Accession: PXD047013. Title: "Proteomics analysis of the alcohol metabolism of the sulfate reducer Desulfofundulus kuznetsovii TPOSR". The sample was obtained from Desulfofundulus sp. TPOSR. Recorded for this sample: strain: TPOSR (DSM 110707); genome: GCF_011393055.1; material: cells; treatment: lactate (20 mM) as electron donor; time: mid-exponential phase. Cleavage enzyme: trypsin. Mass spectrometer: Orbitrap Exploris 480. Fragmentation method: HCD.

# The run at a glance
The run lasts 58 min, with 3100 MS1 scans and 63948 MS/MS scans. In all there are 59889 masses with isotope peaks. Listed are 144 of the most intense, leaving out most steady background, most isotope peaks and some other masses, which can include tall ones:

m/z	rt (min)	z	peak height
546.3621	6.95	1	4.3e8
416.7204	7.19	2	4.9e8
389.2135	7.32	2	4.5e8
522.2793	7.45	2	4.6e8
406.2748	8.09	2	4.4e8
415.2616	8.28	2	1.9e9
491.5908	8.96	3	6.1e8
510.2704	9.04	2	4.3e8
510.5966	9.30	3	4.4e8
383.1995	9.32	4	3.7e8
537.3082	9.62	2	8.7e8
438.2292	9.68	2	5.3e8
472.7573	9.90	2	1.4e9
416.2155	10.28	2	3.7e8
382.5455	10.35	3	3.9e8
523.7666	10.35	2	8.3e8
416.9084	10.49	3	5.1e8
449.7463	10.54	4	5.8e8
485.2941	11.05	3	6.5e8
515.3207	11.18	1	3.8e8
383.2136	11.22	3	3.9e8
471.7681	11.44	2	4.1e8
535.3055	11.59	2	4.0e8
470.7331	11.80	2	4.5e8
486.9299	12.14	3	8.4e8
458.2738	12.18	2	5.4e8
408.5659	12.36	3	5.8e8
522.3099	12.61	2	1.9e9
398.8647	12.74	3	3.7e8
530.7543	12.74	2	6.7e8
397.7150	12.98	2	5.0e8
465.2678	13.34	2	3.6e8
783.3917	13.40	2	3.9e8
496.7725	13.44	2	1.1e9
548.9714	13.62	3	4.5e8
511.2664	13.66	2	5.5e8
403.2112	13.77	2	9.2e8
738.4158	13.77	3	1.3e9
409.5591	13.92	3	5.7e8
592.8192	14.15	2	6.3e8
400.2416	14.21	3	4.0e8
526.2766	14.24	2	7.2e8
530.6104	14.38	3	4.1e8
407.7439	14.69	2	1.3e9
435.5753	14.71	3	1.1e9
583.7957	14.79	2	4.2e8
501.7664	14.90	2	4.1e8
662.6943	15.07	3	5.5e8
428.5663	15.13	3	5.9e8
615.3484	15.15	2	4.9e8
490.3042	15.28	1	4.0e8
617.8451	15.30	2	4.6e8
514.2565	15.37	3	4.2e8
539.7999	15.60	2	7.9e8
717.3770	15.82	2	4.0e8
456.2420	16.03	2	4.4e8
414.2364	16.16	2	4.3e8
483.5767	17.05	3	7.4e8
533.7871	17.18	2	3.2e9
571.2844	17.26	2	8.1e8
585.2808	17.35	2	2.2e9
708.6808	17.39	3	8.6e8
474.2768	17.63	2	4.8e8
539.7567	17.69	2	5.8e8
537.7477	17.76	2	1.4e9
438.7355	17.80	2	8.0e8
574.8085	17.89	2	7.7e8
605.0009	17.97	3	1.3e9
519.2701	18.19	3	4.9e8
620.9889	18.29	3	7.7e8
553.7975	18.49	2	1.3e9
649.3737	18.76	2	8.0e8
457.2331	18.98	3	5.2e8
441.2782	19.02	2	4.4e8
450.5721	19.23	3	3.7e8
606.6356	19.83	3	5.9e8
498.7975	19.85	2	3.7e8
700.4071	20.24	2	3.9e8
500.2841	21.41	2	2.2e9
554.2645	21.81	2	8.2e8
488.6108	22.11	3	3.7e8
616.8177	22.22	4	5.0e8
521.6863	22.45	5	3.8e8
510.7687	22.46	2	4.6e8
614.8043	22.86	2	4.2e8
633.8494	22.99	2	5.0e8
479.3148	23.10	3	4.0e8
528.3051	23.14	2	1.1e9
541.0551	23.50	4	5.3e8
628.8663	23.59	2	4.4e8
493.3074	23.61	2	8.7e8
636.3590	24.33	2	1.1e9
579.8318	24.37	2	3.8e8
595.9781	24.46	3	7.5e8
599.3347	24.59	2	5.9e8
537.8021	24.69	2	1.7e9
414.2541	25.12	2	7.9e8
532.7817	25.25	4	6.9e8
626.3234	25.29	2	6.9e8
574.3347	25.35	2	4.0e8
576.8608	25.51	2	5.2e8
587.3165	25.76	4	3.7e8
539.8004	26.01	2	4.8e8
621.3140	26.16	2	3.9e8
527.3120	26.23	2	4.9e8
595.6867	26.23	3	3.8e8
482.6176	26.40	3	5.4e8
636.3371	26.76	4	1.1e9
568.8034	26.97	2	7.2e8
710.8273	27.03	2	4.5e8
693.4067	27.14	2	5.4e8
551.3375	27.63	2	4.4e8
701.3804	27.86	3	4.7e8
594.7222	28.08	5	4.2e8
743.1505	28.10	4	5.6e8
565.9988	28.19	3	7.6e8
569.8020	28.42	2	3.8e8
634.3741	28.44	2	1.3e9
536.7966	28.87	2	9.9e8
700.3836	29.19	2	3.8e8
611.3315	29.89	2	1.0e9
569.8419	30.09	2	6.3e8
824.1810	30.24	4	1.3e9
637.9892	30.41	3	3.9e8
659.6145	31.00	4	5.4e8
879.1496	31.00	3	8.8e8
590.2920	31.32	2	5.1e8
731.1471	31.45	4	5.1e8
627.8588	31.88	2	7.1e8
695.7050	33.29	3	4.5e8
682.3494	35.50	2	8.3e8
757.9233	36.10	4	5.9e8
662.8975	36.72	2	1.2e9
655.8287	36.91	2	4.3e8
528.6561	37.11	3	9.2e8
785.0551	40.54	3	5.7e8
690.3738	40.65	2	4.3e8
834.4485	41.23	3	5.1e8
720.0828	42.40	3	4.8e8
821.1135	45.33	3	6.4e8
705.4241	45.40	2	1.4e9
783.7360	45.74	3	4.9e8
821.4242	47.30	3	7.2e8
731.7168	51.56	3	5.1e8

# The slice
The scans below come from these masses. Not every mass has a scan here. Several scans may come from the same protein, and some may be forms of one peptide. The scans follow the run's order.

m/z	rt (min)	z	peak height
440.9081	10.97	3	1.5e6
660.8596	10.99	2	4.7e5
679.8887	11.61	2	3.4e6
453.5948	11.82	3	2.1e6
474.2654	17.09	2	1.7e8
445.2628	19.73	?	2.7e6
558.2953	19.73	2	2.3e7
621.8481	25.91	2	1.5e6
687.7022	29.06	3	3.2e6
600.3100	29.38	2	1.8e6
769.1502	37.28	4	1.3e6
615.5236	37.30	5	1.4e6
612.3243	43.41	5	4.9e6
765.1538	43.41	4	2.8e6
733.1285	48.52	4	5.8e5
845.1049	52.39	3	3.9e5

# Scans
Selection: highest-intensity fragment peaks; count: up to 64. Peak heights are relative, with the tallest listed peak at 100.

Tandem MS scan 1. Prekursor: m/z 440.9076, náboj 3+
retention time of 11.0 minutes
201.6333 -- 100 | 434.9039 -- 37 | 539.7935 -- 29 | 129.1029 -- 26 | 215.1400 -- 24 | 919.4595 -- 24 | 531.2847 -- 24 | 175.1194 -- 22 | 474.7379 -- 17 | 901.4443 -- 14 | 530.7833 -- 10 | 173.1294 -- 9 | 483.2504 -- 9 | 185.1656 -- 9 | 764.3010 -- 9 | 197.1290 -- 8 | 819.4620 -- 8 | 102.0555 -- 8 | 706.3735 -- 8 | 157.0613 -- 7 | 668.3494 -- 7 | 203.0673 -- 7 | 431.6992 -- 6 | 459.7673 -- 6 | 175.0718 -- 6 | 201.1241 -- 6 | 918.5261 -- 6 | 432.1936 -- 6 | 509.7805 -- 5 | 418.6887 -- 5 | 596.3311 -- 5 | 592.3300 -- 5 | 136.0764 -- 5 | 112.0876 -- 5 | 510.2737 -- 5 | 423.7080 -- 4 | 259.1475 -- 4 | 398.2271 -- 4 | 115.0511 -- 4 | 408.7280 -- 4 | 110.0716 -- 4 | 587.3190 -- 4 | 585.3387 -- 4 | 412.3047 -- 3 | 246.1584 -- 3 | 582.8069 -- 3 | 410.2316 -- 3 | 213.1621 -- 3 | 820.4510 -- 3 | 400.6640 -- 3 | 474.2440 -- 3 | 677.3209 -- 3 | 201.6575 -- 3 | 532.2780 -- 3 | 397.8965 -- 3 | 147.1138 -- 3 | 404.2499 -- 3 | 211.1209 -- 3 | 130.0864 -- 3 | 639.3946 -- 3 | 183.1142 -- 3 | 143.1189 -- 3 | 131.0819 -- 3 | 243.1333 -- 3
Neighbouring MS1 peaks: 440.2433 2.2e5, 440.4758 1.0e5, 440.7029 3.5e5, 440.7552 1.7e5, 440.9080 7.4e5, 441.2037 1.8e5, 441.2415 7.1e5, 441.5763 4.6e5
Matched peaks: 147.1138 y1 +K, 404.2499 y3 +KE, 592.3300 y5 +ST, 706.3735 y6 +N, 819.4620 y7 +L, 410.2316 y7 2+, 918.5261 y8 +V, 459.7673 y8 2+, 203.0673 b2 +SD, 129.1029 y1-H2O, 130.0864 y1-NH3, 175.0718 a2, 434.9039 precursor-H2O 3+, 102.0555 Imm-E
Candidate: SDTVVLNSTKEK
P(correct): 95%

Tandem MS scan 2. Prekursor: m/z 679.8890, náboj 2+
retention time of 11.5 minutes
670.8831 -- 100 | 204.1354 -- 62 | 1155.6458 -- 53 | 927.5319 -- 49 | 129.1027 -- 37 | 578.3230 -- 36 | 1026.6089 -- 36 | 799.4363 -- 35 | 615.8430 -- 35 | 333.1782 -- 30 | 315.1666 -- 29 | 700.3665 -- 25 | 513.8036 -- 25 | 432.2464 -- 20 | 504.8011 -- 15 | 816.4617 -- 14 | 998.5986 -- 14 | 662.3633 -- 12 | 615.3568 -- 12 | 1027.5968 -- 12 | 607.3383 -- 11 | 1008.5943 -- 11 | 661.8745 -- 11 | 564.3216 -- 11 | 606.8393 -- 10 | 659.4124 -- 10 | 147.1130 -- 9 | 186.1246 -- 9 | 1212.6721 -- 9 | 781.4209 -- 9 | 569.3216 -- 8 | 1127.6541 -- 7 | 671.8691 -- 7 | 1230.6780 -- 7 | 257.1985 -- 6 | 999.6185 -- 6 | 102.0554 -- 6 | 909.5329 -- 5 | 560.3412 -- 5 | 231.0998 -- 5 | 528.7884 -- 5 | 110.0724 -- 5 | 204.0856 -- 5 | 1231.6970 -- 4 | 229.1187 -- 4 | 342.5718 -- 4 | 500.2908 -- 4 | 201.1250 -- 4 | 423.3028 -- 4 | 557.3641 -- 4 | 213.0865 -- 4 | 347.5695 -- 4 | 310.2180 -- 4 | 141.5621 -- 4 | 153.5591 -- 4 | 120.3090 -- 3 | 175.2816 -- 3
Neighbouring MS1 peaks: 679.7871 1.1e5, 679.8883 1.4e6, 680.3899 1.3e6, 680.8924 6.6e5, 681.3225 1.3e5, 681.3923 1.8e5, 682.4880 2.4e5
Matched peaks: 147.1130 y1 +K, 204.1354 y2 +G, 333.1782 y3 +E, 432.2464 y4 +V, 560.3412 y5 +K, 659.4124 y6 +V, 615.3568 y11 2+, 231.0998 b2 +ET, 500.2908 b4 +IR, 700.3665 b6 +AE, 799.4363 b7 +V, 927.5319 b8 +K, 1026.6089 b9 +V, 513.8036 b9 2+, 1155.6458 b10 +E, 578.3230 b10 2+, 1212.6721 b11 +G, 606.8393 b11 2+, 129.1027 y1-H2O, 186.1246 y2-H2O, 315.1666 y3-H2O, 213.0865 b2-H2O, 781.4209 b7-H2O, 909.5329 b8-H2O, 1008.5943 b9-H2O, 504.8011 b9-H2O 2+, 569.3216 b10-H2O 2+, 102.0554 a1, 998.5986 a9, 1127.6541 a10, 670.8831 precursor-H2O 2+, 201.1250 EV-CO internal, 229.1187 EV internal, 607.3383 b11 2+ 13C
Candidate: ETIRAEVKVEGK
P(correct): 99%

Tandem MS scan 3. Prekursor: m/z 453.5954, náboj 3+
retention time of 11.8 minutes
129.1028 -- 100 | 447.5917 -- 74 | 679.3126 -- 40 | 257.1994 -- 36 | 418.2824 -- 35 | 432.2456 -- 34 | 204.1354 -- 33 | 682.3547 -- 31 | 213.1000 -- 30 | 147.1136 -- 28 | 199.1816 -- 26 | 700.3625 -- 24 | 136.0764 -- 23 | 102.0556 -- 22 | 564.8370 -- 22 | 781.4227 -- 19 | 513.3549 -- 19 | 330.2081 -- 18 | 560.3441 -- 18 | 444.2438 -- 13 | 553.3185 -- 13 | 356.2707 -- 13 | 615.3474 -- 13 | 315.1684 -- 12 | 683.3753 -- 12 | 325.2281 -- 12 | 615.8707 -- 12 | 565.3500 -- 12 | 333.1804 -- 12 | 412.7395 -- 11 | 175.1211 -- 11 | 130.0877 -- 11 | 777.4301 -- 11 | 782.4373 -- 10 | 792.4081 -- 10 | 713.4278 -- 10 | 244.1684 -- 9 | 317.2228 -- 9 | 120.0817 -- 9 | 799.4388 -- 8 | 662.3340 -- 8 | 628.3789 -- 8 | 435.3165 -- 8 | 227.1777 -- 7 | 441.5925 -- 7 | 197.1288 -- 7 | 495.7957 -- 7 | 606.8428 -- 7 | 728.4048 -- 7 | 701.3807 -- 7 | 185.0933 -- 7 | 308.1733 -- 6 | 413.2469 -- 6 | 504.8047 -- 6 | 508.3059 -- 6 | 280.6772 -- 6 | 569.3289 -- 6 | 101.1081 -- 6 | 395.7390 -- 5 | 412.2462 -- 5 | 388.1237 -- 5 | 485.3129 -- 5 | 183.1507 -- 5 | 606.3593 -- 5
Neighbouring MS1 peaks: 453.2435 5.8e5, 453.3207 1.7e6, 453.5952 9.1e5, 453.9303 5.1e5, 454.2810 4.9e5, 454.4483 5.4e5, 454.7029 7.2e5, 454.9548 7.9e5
Same neutral mass as scan 2, at another charge and at about the same time. The peaks in common include that scan's b6, b7, b11 2+, y1, y2, y3, y4 and y5.
Matched peaks: 147.1136 y1 +K, 204.1354 y2 +G, 333.1804 y3 +E, 432.2456 y4 +V, 560.3441 y5 +K, 280.6772 y5 2+, 330.2081 y6 2+ +V, 508.3059 y9 2+ +RAE, 564.8370 y10 2+ +I, 700.3625 b6, 799.4388 b7 +V, 606.8428 b11 2+, 129.1028 y1-H2O, 130.0877 y1-NH3, 315.1684 y3-H2O, 606.3593 y11-H2O 2+, 553.3185 b5-H2O, 682.3547 b6-H2O, 781.4227 b7-H2O, 504.8047 b9-H2O 2+, 569.3289 b10-H2O 2+, 102.0556 a1, 447.5917 precursor-H2O 3+, 101.1081 Imm-K
Candidate: ETIRAEVKVEGK
P(correct): 99%

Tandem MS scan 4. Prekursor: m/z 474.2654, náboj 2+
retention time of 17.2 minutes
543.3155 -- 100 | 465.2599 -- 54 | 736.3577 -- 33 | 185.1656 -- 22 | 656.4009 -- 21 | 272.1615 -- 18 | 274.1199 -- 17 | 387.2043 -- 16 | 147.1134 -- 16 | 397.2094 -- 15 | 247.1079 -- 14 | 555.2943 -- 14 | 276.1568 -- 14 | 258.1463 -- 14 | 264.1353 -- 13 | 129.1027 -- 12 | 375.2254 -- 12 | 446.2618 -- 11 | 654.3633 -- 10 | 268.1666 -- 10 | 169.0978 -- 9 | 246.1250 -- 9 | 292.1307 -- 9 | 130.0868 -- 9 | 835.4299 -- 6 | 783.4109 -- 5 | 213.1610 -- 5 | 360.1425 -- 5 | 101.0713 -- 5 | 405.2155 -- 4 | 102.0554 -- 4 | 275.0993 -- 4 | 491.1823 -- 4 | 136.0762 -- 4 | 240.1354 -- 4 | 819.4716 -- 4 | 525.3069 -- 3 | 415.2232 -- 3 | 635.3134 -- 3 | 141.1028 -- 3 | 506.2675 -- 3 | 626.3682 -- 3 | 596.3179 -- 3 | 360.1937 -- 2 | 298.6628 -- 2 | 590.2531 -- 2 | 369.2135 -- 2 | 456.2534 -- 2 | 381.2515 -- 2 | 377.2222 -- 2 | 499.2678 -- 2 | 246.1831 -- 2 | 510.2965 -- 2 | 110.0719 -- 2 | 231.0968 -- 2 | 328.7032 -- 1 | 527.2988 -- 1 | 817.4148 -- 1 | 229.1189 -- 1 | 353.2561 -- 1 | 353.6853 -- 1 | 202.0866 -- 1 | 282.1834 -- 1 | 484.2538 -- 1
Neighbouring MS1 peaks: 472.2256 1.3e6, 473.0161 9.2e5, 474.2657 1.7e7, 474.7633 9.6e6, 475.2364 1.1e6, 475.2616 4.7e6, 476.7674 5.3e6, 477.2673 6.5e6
Matched peaks: 147.1134 y1 +K, 276.1568 y2 +E, 375.2254 y3 +V, 446.2618 y4 +A, 543.3155 y5 +P, 272.1615 y5 2+, 656.4009 y6 +I, 328.7032 y6 2+, 819.4716 y7 +Y, 292.1307 b2 +QY, 405.2155 b3 +I, 129.1027 y1-H2O, 130.0868 y1-NH3, 258.1463 y2-H2O, 525.3069 y5-H2O, 274.1199 b2-H2O, 387.2043 b3-H2O, 484.2538 b4-H2O, 555.2943 b5-H2O, 654.3633 b6-H2O, 783.4109 b7-H2O, 101.0713 a1, 264.1353 a2, 377.2222 a3, 465.2599 precursor-H2O 2+, 141.1028 PA-CO internal, 169.0978 PA internal, 229.1189 VE internal, 268.1666 PAV internal, 282.1834 IPA internal, 381.2515 IPAV internal, 397.2094 PAVE internal, 102.0554 Imm-E, 136.0762 Imm-Y
Candidate: QYIPAVEK
P(correct): 99%
Likely co-fragmented peptide: LVTEEMVK/2 at m/z 474.76, with 213.1610 b2, 246.1831 y2, 506.2675 y4, 635.3134 y5, 736.3577 y6, 835.4299 y7

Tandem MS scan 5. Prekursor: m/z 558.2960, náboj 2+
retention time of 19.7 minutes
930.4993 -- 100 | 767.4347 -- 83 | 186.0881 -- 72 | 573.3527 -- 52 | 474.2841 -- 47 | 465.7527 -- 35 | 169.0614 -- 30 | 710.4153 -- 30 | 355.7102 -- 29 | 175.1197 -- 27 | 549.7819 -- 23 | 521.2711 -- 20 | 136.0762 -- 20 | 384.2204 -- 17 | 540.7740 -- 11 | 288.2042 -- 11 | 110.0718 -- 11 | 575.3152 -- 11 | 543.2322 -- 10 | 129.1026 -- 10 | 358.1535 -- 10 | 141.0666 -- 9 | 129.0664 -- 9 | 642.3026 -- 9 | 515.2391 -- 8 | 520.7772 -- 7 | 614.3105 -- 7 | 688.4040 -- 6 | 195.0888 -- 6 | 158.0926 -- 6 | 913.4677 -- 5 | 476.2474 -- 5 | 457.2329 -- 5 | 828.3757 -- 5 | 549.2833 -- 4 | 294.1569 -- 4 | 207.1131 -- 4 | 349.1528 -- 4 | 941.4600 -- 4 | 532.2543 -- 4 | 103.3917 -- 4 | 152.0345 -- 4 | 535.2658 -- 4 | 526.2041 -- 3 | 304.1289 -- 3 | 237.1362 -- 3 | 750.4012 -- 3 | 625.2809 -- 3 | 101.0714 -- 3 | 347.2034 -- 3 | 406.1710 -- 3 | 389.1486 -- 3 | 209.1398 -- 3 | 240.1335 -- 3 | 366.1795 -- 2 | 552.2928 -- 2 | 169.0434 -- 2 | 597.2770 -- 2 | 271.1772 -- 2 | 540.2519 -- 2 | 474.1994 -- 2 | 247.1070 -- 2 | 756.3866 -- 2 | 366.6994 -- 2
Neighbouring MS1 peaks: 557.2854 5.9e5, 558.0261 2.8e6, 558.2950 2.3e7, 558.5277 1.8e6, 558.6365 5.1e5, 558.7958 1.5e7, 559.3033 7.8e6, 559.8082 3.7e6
Matched peaks: 175.1197 y1 +R, 288.2042 y2 +L, 474.2841 y3 +W, 573.3527 y4 +V, 710.4153 y5 +H, 355.7102 y5 2+, 767.4347 y6 +G, 384.2204 y6 2+, 930.4993 y7 +Y, 465.7527 y7 2+, 186.0881 b2 +GQ, 349.1528 b3 +Y, 406.1710 b4 +G, 543.2322 b5 +H, 642.3026 b6 +V, 828.3757 b7 +W, 941.4600 b8 +L, 271.1772 y2-NH3, 750.4012 y6-NH3, 913.4677 y7-NH3, 521.2711 y8-NH3 2+, 169.0614 b2-NH3, 389.1486 b4-NH3, 526.2041 b5-NH3, 625.2809 b6-NH3, 158.0926 a2, 515.2391 a5, 614.3105 a6, 549.2833 precursor-H2O 2+, 549.7819 precursor-NH3 2+, 195.0888 GH internal, 209.1398 HV-CO internal, 237.1362 HV internal, 294.1569 GHV internal, 358.1535 YGH internal, 101.0714 Imm-Q, 110.0718 Imm-H, 136.0762 Imm-Y
Candidate: GQYGHVWLR
P(correct): 99%
Likely co-fragmented peptide: AYDHHM[Oxidation]LDQSAQKIVETAR/4 at m/z 558.03, with 347.2034 y3, 476.2474 y4, 575.3152 y5, 688.4040 y6

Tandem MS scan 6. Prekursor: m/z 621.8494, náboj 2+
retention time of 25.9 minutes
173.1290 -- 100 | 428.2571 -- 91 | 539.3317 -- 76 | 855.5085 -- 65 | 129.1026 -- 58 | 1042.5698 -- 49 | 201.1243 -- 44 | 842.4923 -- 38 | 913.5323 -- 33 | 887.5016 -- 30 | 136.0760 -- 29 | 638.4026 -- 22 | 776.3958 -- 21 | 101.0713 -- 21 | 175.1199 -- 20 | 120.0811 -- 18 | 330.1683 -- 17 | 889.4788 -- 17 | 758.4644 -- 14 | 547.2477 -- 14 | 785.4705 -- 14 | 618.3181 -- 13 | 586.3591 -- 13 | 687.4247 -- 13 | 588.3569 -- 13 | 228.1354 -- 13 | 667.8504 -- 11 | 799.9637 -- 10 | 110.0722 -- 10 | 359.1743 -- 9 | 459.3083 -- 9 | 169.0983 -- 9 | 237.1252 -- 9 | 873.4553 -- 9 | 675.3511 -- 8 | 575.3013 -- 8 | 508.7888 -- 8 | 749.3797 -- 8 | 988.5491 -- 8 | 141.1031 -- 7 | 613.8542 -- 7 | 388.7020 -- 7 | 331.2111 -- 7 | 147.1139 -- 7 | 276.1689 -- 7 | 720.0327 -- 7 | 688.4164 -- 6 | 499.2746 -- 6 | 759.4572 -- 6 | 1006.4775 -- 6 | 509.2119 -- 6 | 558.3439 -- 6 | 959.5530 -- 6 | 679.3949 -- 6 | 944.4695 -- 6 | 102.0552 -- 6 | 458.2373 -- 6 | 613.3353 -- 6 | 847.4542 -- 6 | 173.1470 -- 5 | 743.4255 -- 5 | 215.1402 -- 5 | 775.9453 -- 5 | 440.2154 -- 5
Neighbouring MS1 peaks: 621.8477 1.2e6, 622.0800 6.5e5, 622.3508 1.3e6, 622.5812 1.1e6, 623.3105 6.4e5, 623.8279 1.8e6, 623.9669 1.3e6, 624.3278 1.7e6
Matched peaks: 175.1199 y1 +R, 331.2111 y3 +GV, 459.3083 y4 +K, 588.3569 y5 +E, 687.4247 y6 +V, 758.4644 y7 +A, 855.5085 y8 +P, 428.2571 y8 2+, 613.3353 precursor-NH3 2+, 101.0713 Imm-Q, 102.0552 Imm-E, 136.0760 Imm-Y
Candidate: [Gln->pyro-Glu]-QYIPAVEKGVR
P(correct): 99%

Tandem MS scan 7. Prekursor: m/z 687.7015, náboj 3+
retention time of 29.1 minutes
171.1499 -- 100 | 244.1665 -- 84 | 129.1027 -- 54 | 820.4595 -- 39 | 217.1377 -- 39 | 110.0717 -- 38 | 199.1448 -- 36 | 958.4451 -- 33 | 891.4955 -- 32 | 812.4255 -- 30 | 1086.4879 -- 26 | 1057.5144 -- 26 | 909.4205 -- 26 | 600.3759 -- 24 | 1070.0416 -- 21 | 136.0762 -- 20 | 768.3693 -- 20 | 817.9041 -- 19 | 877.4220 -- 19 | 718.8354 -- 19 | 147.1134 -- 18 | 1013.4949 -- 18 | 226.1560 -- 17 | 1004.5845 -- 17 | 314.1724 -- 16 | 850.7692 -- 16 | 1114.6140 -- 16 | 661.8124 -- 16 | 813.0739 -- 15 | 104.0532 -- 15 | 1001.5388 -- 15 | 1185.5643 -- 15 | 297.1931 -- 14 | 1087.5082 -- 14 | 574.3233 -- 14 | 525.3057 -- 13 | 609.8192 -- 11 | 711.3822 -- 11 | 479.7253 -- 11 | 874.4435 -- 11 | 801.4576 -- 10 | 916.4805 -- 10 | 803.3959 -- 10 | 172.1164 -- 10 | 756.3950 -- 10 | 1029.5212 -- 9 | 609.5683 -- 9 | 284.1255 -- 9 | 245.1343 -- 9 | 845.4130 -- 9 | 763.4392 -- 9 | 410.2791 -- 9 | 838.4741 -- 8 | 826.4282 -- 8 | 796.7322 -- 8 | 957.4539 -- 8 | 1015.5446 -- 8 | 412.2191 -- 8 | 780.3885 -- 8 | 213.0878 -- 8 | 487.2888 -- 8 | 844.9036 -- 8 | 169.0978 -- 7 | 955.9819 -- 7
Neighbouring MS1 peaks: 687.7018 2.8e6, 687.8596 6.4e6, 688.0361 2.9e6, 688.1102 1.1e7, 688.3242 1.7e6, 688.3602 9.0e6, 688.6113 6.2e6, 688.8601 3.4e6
Matched peaks: 147.1134 y1 +K, 600.3759 y6, 763.4392 y7 +Y, 820.4595 y8 +G, 891.4955 y9 +A, 1004.5845 y10 +L, 958.4451 b9, 479.7253 b9 2+, 1057.5144 b10 +V, 129.1027 a2, 1029.5212 a10, 104.0532 Imm-M, 136.0762 Imm-Y
Candidate: GVREAMQEGVLAGYPVTGVK
P(correct): 90%
Likely co-fragmented peptide: VVDPAKIDYLVVNHVEMDHSGSVPK/4 at m/z 687.86, with 199.1448 b2, 244.1665 y2, 314.1724 b3, 487.2888 y5, 574.3233 y6, 711.3822 y7, 838.4741 b8, 957.4539 y9, 1001.5388 b9, 1086.4879 y10, 1114.6140 b10, 1185.5643 y11

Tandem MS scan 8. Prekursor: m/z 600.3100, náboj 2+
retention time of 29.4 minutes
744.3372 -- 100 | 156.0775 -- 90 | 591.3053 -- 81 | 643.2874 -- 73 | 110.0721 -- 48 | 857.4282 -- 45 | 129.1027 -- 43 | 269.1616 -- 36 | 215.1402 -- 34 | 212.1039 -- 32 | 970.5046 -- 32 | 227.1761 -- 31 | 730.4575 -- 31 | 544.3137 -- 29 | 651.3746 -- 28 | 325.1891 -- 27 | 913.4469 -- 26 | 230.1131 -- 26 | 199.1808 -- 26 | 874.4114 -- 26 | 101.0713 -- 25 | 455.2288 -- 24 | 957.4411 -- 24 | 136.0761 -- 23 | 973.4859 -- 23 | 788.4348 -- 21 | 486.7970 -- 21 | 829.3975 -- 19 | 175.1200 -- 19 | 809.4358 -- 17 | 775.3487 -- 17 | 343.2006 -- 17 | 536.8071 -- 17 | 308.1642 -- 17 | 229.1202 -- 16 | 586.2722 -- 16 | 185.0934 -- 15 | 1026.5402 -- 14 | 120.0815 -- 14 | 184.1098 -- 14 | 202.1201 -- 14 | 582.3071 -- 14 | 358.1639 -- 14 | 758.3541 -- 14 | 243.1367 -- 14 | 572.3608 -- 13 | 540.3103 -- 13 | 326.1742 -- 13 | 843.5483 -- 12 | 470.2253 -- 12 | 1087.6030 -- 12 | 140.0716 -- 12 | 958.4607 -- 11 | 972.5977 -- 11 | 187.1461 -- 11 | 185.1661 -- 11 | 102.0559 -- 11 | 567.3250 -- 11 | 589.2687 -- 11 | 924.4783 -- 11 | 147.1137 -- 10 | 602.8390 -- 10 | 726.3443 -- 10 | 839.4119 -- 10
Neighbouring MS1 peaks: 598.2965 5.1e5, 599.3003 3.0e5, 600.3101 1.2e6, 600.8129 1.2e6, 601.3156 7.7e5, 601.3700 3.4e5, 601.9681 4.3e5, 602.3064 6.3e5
Matched peaks: 156.0775 y1 +H, 269.1616 y2 +L, 455.2288 y4 +GE, 586.2722 y5 +M, 643.2874 y6 +G, 744.3372 y7 +T, 857.4282 y8 +L, 970.5046 y9 +L, 230.1131 b2 +QT, 343.2006 b3 +L, 839.4119 y8-H2O, 212.1039 b2-H2O, 325.1891 b3-H2O, 326.1742 b3-NH3, 540.3103 b5-NH3, 913.4469 b9-H2O, 1026.5402 b10-H2O, 101.0713 a1, 202.1201 a2, 591.3053 precursor-H2O 2+, 187.1461 TL-CO internal, 199.1808 LL-CO internal, 215.1402 TL internal, 227.1761 LL internal, 243.1367 EL internal, 102.0559 Imm-E, 110.0721 Imm-H
Candidate: QTLLTGMGELH
P(correct): 99%

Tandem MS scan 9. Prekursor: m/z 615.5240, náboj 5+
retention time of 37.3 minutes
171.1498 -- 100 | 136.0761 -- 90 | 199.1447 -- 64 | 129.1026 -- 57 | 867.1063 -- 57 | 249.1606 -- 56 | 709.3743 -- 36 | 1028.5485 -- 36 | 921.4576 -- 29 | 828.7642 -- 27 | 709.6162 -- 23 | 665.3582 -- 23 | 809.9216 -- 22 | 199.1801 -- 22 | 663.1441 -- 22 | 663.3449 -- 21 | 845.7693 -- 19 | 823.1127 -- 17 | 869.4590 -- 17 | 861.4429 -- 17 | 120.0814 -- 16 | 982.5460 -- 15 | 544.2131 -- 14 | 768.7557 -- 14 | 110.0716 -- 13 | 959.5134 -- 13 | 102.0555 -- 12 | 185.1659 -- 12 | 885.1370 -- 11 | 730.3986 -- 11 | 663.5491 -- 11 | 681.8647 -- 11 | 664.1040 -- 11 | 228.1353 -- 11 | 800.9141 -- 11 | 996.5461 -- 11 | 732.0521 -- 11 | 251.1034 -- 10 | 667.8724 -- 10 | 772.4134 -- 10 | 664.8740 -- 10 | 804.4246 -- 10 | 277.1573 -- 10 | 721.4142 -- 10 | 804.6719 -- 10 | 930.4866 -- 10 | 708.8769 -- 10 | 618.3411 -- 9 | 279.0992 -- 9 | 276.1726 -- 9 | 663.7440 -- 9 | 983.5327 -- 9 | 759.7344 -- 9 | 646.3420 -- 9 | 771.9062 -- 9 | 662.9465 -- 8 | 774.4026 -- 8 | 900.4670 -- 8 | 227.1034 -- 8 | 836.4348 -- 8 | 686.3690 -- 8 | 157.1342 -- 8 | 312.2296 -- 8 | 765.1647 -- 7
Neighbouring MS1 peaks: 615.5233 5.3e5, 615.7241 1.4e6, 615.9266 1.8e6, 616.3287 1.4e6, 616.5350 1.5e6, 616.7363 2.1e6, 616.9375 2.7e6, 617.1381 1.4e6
Matched peaks: 869.4590 y8, 982.5460 y9 +I, 664.8740 y12 2+ +AFK, 721.4142 y13 2+ +L, 930.4866 y17 2+, 1028.5485 y19 2+ +PV, 828.7642 y23 3+, 867.1063 y24 3+ +D, 921.4576 y25 3+ +Y, 199.1447 b2 +VV, 312.2296 b3 +L, 129.1026 y1-H2O, 709.3743 y6-H2O, 996.5461 y19-CH4SO 2+, 171.1498 a2, 249.1606 LY-CO internal, 251.1034 YD-CO internal, 276.1726 FK internal, 277.1573 LY internal, 279.0992 YD internal, 102.0555 Imm-E, 110.0716 Imm-H, 120.0814 Imm-F, 136.0761 Imm-Y
Candidate: VVLYDGSFHPVDSSELAFKIAASM[Oxidation]AFKK
P(correct): 90%

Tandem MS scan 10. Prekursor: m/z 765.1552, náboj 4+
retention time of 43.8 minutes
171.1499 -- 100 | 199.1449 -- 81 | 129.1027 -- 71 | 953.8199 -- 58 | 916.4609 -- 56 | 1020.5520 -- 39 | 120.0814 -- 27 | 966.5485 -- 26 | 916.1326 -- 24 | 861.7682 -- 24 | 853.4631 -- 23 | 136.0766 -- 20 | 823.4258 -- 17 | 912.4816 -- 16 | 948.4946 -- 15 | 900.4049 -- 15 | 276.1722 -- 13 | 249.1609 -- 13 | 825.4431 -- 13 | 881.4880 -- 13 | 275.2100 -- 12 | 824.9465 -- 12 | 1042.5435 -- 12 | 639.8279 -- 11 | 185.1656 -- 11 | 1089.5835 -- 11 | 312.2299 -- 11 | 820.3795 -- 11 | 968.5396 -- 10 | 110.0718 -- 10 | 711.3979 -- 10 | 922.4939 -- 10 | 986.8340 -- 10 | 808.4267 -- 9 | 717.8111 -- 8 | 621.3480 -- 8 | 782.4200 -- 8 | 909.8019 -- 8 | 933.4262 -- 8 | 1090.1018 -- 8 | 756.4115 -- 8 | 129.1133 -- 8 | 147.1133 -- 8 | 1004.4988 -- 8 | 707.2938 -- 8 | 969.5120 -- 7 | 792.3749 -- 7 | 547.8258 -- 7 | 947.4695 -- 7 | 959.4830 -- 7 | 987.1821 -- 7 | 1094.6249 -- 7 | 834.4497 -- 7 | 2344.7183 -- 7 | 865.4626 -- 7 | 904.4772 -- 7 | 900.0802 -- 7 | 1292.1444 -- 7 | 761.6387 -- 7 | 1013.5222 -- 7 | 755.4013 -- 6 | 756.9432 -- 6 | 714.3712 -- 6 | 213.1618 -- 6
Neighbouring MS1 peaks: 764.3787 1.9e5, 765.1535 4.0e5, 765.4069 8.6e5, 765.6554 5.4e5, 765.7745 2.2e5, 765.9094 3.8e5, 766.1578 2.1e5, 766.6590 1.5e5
Against scan 9, this peptide measures about 15.99 Da lighter. The peaks in common include scan 9's b2 and b3. Shifted by that mass, divided by the ion's charge: that scan's y8 to 853.4631, y9 to 966.5485, y17 2+ to 922.4939, y19 2+ to 1020.5520, y23 3+ to 823.4258.
Matched peaks: 147.1133 y1 +K, 275.2100 y2 +K, 711.3979 y6, 782.4200 y7 +A, 853.4631 y8 +A, 966.5485 y9 +I, 1094.6249 y10 +K, 547.8258 y10 2+, 621.3480 y11 2+ +F, 922.4939 y17 2+, 1020.5520 y19 2+ +PV, 823.4258 y23 3+, 1292.1444 y24 2+ +D, 861.7682 y24 3+, 916.1326 y25 3+ +Y, 953.8199 y26 3+ +L, 986.8340 y27 3+ +V, 199.1449 b2 +VV, 312.2299 b3 +L, 129.1027 y1-H2O, 171.1499 a2, 185.1656 VL-CO internal, 213.1618 VL internal, 276.1722 FK internal, 110.0718 Imm-H, 120.0814 Imm-F, 136.0766 Imm-Y, 916.4609 y25 3+ 13C
Candidate: VVLYDGSFHPVDSSELAFKIAASMAFKK
P(correct): 99%

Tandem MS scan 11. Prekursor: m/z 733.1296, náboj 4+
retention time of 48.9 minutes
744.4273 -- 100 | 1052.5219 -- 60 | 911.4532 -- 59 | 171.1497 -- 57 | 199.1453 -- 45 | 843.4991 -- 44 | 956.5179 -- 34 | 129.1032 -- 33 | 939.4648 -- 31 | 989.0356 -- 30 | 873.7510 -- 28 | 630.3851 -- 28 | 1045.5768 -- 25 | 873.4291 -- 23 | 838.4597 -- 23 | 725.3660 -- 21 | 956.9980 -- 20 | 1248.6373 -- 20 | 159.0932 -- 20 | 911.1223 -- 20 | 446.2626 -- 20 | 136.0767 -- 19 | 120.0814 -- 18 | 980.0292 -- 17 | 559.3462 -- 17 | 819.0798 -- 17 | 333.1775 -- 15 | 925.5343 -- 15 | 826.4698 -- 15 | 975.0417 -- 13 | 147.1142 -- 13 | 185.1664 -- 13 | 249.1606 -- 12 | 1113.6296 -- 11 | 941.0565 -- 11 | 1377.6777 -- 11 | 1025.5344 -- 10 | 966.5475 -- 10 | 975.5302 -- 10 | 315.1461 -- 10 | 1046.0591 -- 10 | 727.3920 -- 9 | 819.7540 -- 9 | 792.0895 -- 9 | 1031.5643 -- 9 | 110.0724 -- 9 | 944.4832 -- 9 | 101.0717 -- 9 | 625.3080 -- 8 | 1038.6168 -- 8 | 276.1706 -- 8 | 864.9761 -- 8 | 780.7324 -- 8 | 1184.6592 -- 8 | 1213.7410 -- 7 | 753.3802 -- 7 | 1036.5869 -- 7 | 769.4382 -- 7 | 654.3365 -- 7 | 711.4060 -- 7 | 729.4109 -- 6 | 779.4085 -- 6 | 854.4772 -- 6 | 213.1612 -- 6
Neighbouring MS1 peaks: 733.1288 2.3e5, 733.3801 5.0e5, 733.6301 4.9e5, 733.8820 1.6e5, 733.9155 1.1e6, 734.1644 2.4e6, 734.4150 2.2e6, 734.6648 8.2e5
Compared with scan 10, this peptide measures about 128.10 Da lighter. Shared peaks include scan 10's b2 and y1. Shifted by that mass, divided by the ion's charge: scan 10's y8 to 725.3660 (y7 here), y9 to 838.4597 (y8 here), y19 2+ to 956.5179 (y18 2+ here), y23 3+ to 780.7324 (y22 3+ here), y24 3+ to 819.0798 (y23 3+ here).
Matched peaks: 147.1142 y1 +K, 654.3365 y6, 725.3660 y7 +A, 838.4597 y8 +I, 966.5475 y9 +K, 1113.6296 y10 +F, 1184.6592 y11 +A, 956.5179 y18 2+, 780.7324 y22 3+, 819.0798 y23 3+ +D, 911.1223 y25 3+ +LY, 199.1453 b2 +VV, 873.4291 b16 2+, 129.1032 y1-H2O, 276.1706 y2-H2O, 171.1497 a2, 110.0724 Imm-H, 120.0814 Imm-F, 136.0767 Imm-Y, 911.4532 y25 3+ 13C
Candidate: VVLYDGSFHPVDSSELAFKIAASMAFK
P(correct): 90%
Likely co-fragmented peptide: GAWLSTHGELPVEKTLTGVLVNAIIGEK/4 at m/z 733.91, with 315.1461 b3, 333.1775 y3, 446.2626 y4, 559.3462 y5, 630.3851 y6, 744.4273 y7, 843.4991 y8, 1052.5219 b10

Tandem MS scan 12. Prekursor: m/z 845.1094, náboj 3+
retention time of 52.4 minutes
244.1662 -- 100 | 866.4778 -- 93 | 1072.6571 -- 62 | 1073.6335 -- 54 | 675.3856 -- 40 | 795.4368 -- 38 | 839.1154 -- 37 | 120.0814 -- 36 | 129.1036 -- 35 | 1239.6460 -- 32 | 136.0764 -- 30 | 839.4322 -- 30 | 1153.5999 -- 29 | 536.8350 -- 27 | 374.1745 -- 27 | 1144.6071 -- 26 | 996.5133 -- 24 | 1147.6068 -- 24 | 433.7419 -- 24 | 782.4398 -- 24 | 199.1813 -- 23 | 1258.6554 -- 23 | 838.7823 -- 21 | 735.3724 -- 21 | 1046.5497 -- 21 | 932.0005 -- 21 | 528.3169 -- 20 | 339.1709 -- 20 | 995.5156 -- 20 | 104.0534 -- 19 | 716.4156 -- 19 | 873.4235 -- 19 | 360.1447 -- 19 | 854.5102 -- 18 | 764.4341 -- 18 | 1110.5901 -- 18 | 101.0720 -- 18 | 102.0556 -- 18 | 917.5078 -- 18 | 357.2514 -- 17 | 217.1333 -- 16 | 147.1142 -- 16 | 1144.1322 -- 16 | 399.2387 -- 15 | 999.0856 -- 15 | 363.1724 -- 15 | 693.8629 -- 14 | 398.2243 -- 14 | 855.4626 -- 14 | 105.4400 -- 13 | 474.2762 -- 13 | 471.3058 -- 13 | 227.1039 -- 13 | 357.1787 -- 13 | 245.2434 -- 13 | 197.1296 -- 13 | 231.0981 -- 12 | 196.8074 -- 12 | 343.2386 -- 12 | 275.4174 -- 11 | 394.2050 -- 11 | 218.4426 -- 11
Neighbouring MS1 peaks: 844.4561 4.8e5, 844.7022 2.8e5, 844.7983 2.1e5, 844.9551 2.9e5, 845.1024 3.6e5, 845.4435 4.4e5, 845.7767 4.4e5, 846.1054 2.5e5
Matched peaks: 147.1142 y1 +K, 244.1662 y2 +P, 343.2386 y3 +V, 528.3169 y6 +GGA, 675.3856 y7 +F, 917.5078 y9 +EI, 1046.5497 y10 +E, 1147.6068 y11 +T, 399.2387 b3 +RLE, 795.4368 b7, 398.2243 b7 2+, 866.4778 b8 +A, 433.7419 b8 2+, 1110.5901 b10 +PF, 1239.6460 b11 +E, 693.8629 b12 2+ +F, 873.4235 b15 2+ +TEE, 129.1036 y1-H2O, 735.3724 b13-H2O 2+, 839.1154 precursor-H2O 3+, 839.4322 precursor-NH3 3+, 197.1296 VP internal, 227.1039 EP internal, 231.0981 TE internal, 360.1447 TEE internal, 374.1745 PFE internal, 102.0556 Imm-E, 120.0814 Imm-F
Candidate: RLEPLADAPFEFTEEIFGGAVPK
P(correct): 99%

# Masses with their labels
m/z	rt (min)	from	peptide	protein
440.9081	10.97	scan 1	SDTVVLNSTKEK	Elongation factor G (A0A1M6DGA6)
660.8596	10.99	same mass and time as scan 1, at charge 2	SDTVVLNSTKEK	Elongation factor G (A0A1M6DGA6)
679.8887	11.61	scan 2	ETIRAEVKVEGK	Elongation factor G (A0A1M6DGA6)
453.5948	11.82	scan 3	ETIRAEVKVEGK	Elongation factor G (A0A1M6DGA6)
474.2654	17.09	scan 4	QYIPAVEK	Elongation factor G (A0A1M6DGA6)
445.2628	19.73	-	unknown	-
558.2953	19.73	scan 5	GQYGHVWLR	Elongation factor G (A0A1M6DGA6)
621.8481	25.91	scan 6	[Gln->pyro-Glu]-QYIPAVEKGVR	Elongation factor G (A0A1M6DGA6)
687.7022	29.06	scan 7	GVREAMQEGVLAGYPVTGVK	Elongation factor G (A0A1M6DGA6)
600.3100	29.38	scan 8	QTLLTGMGELH	Elongation factor G (A0A1M6DGA6)
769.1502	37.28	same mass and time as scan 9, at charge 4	VVLYDGSFHPVDSSELAFKIAASM[Oxidation]AFKK	Elongation factor G (A0A1M6DGA6)
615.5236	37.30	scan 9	VVLYDGSFHPVDSSELAFKIAASM[Oxidation]AFKK	Elongation factor G (A0A1M6DGA6)
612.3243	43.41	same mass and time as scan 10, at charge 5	VVLYDGSFHPVDSSELAFKIAASMAFKK	Elongation factor G (A0A1M6DGA6)
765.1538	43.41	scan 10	VVLYDGSFHPVDSSELAFKIAASMAFKK	Elongation factor G (A0A1M6DGA6)
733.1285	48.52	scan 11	VVLYDGSFHPVDSSELAFKIAASMAFK	Elongation factor G (A0A1M6DGA6)
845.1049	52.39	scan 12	RLEPLADAPFEFTEEIFGGAVPK	Elongation factor G (A0A1M6DGA6)

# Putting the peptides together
- Scans 1, 2, 3, 4, 5, 6, 7, 8, 9, 10, 11 and 12: 10 peptides of Elongation factor G (SAMN02745219_00901, A0A1M6DGA6, Desulfofundulus thermosubterraneus). These scans cover residues 313-324, 423-433, 460-471 and 480-566 of its 673 residues.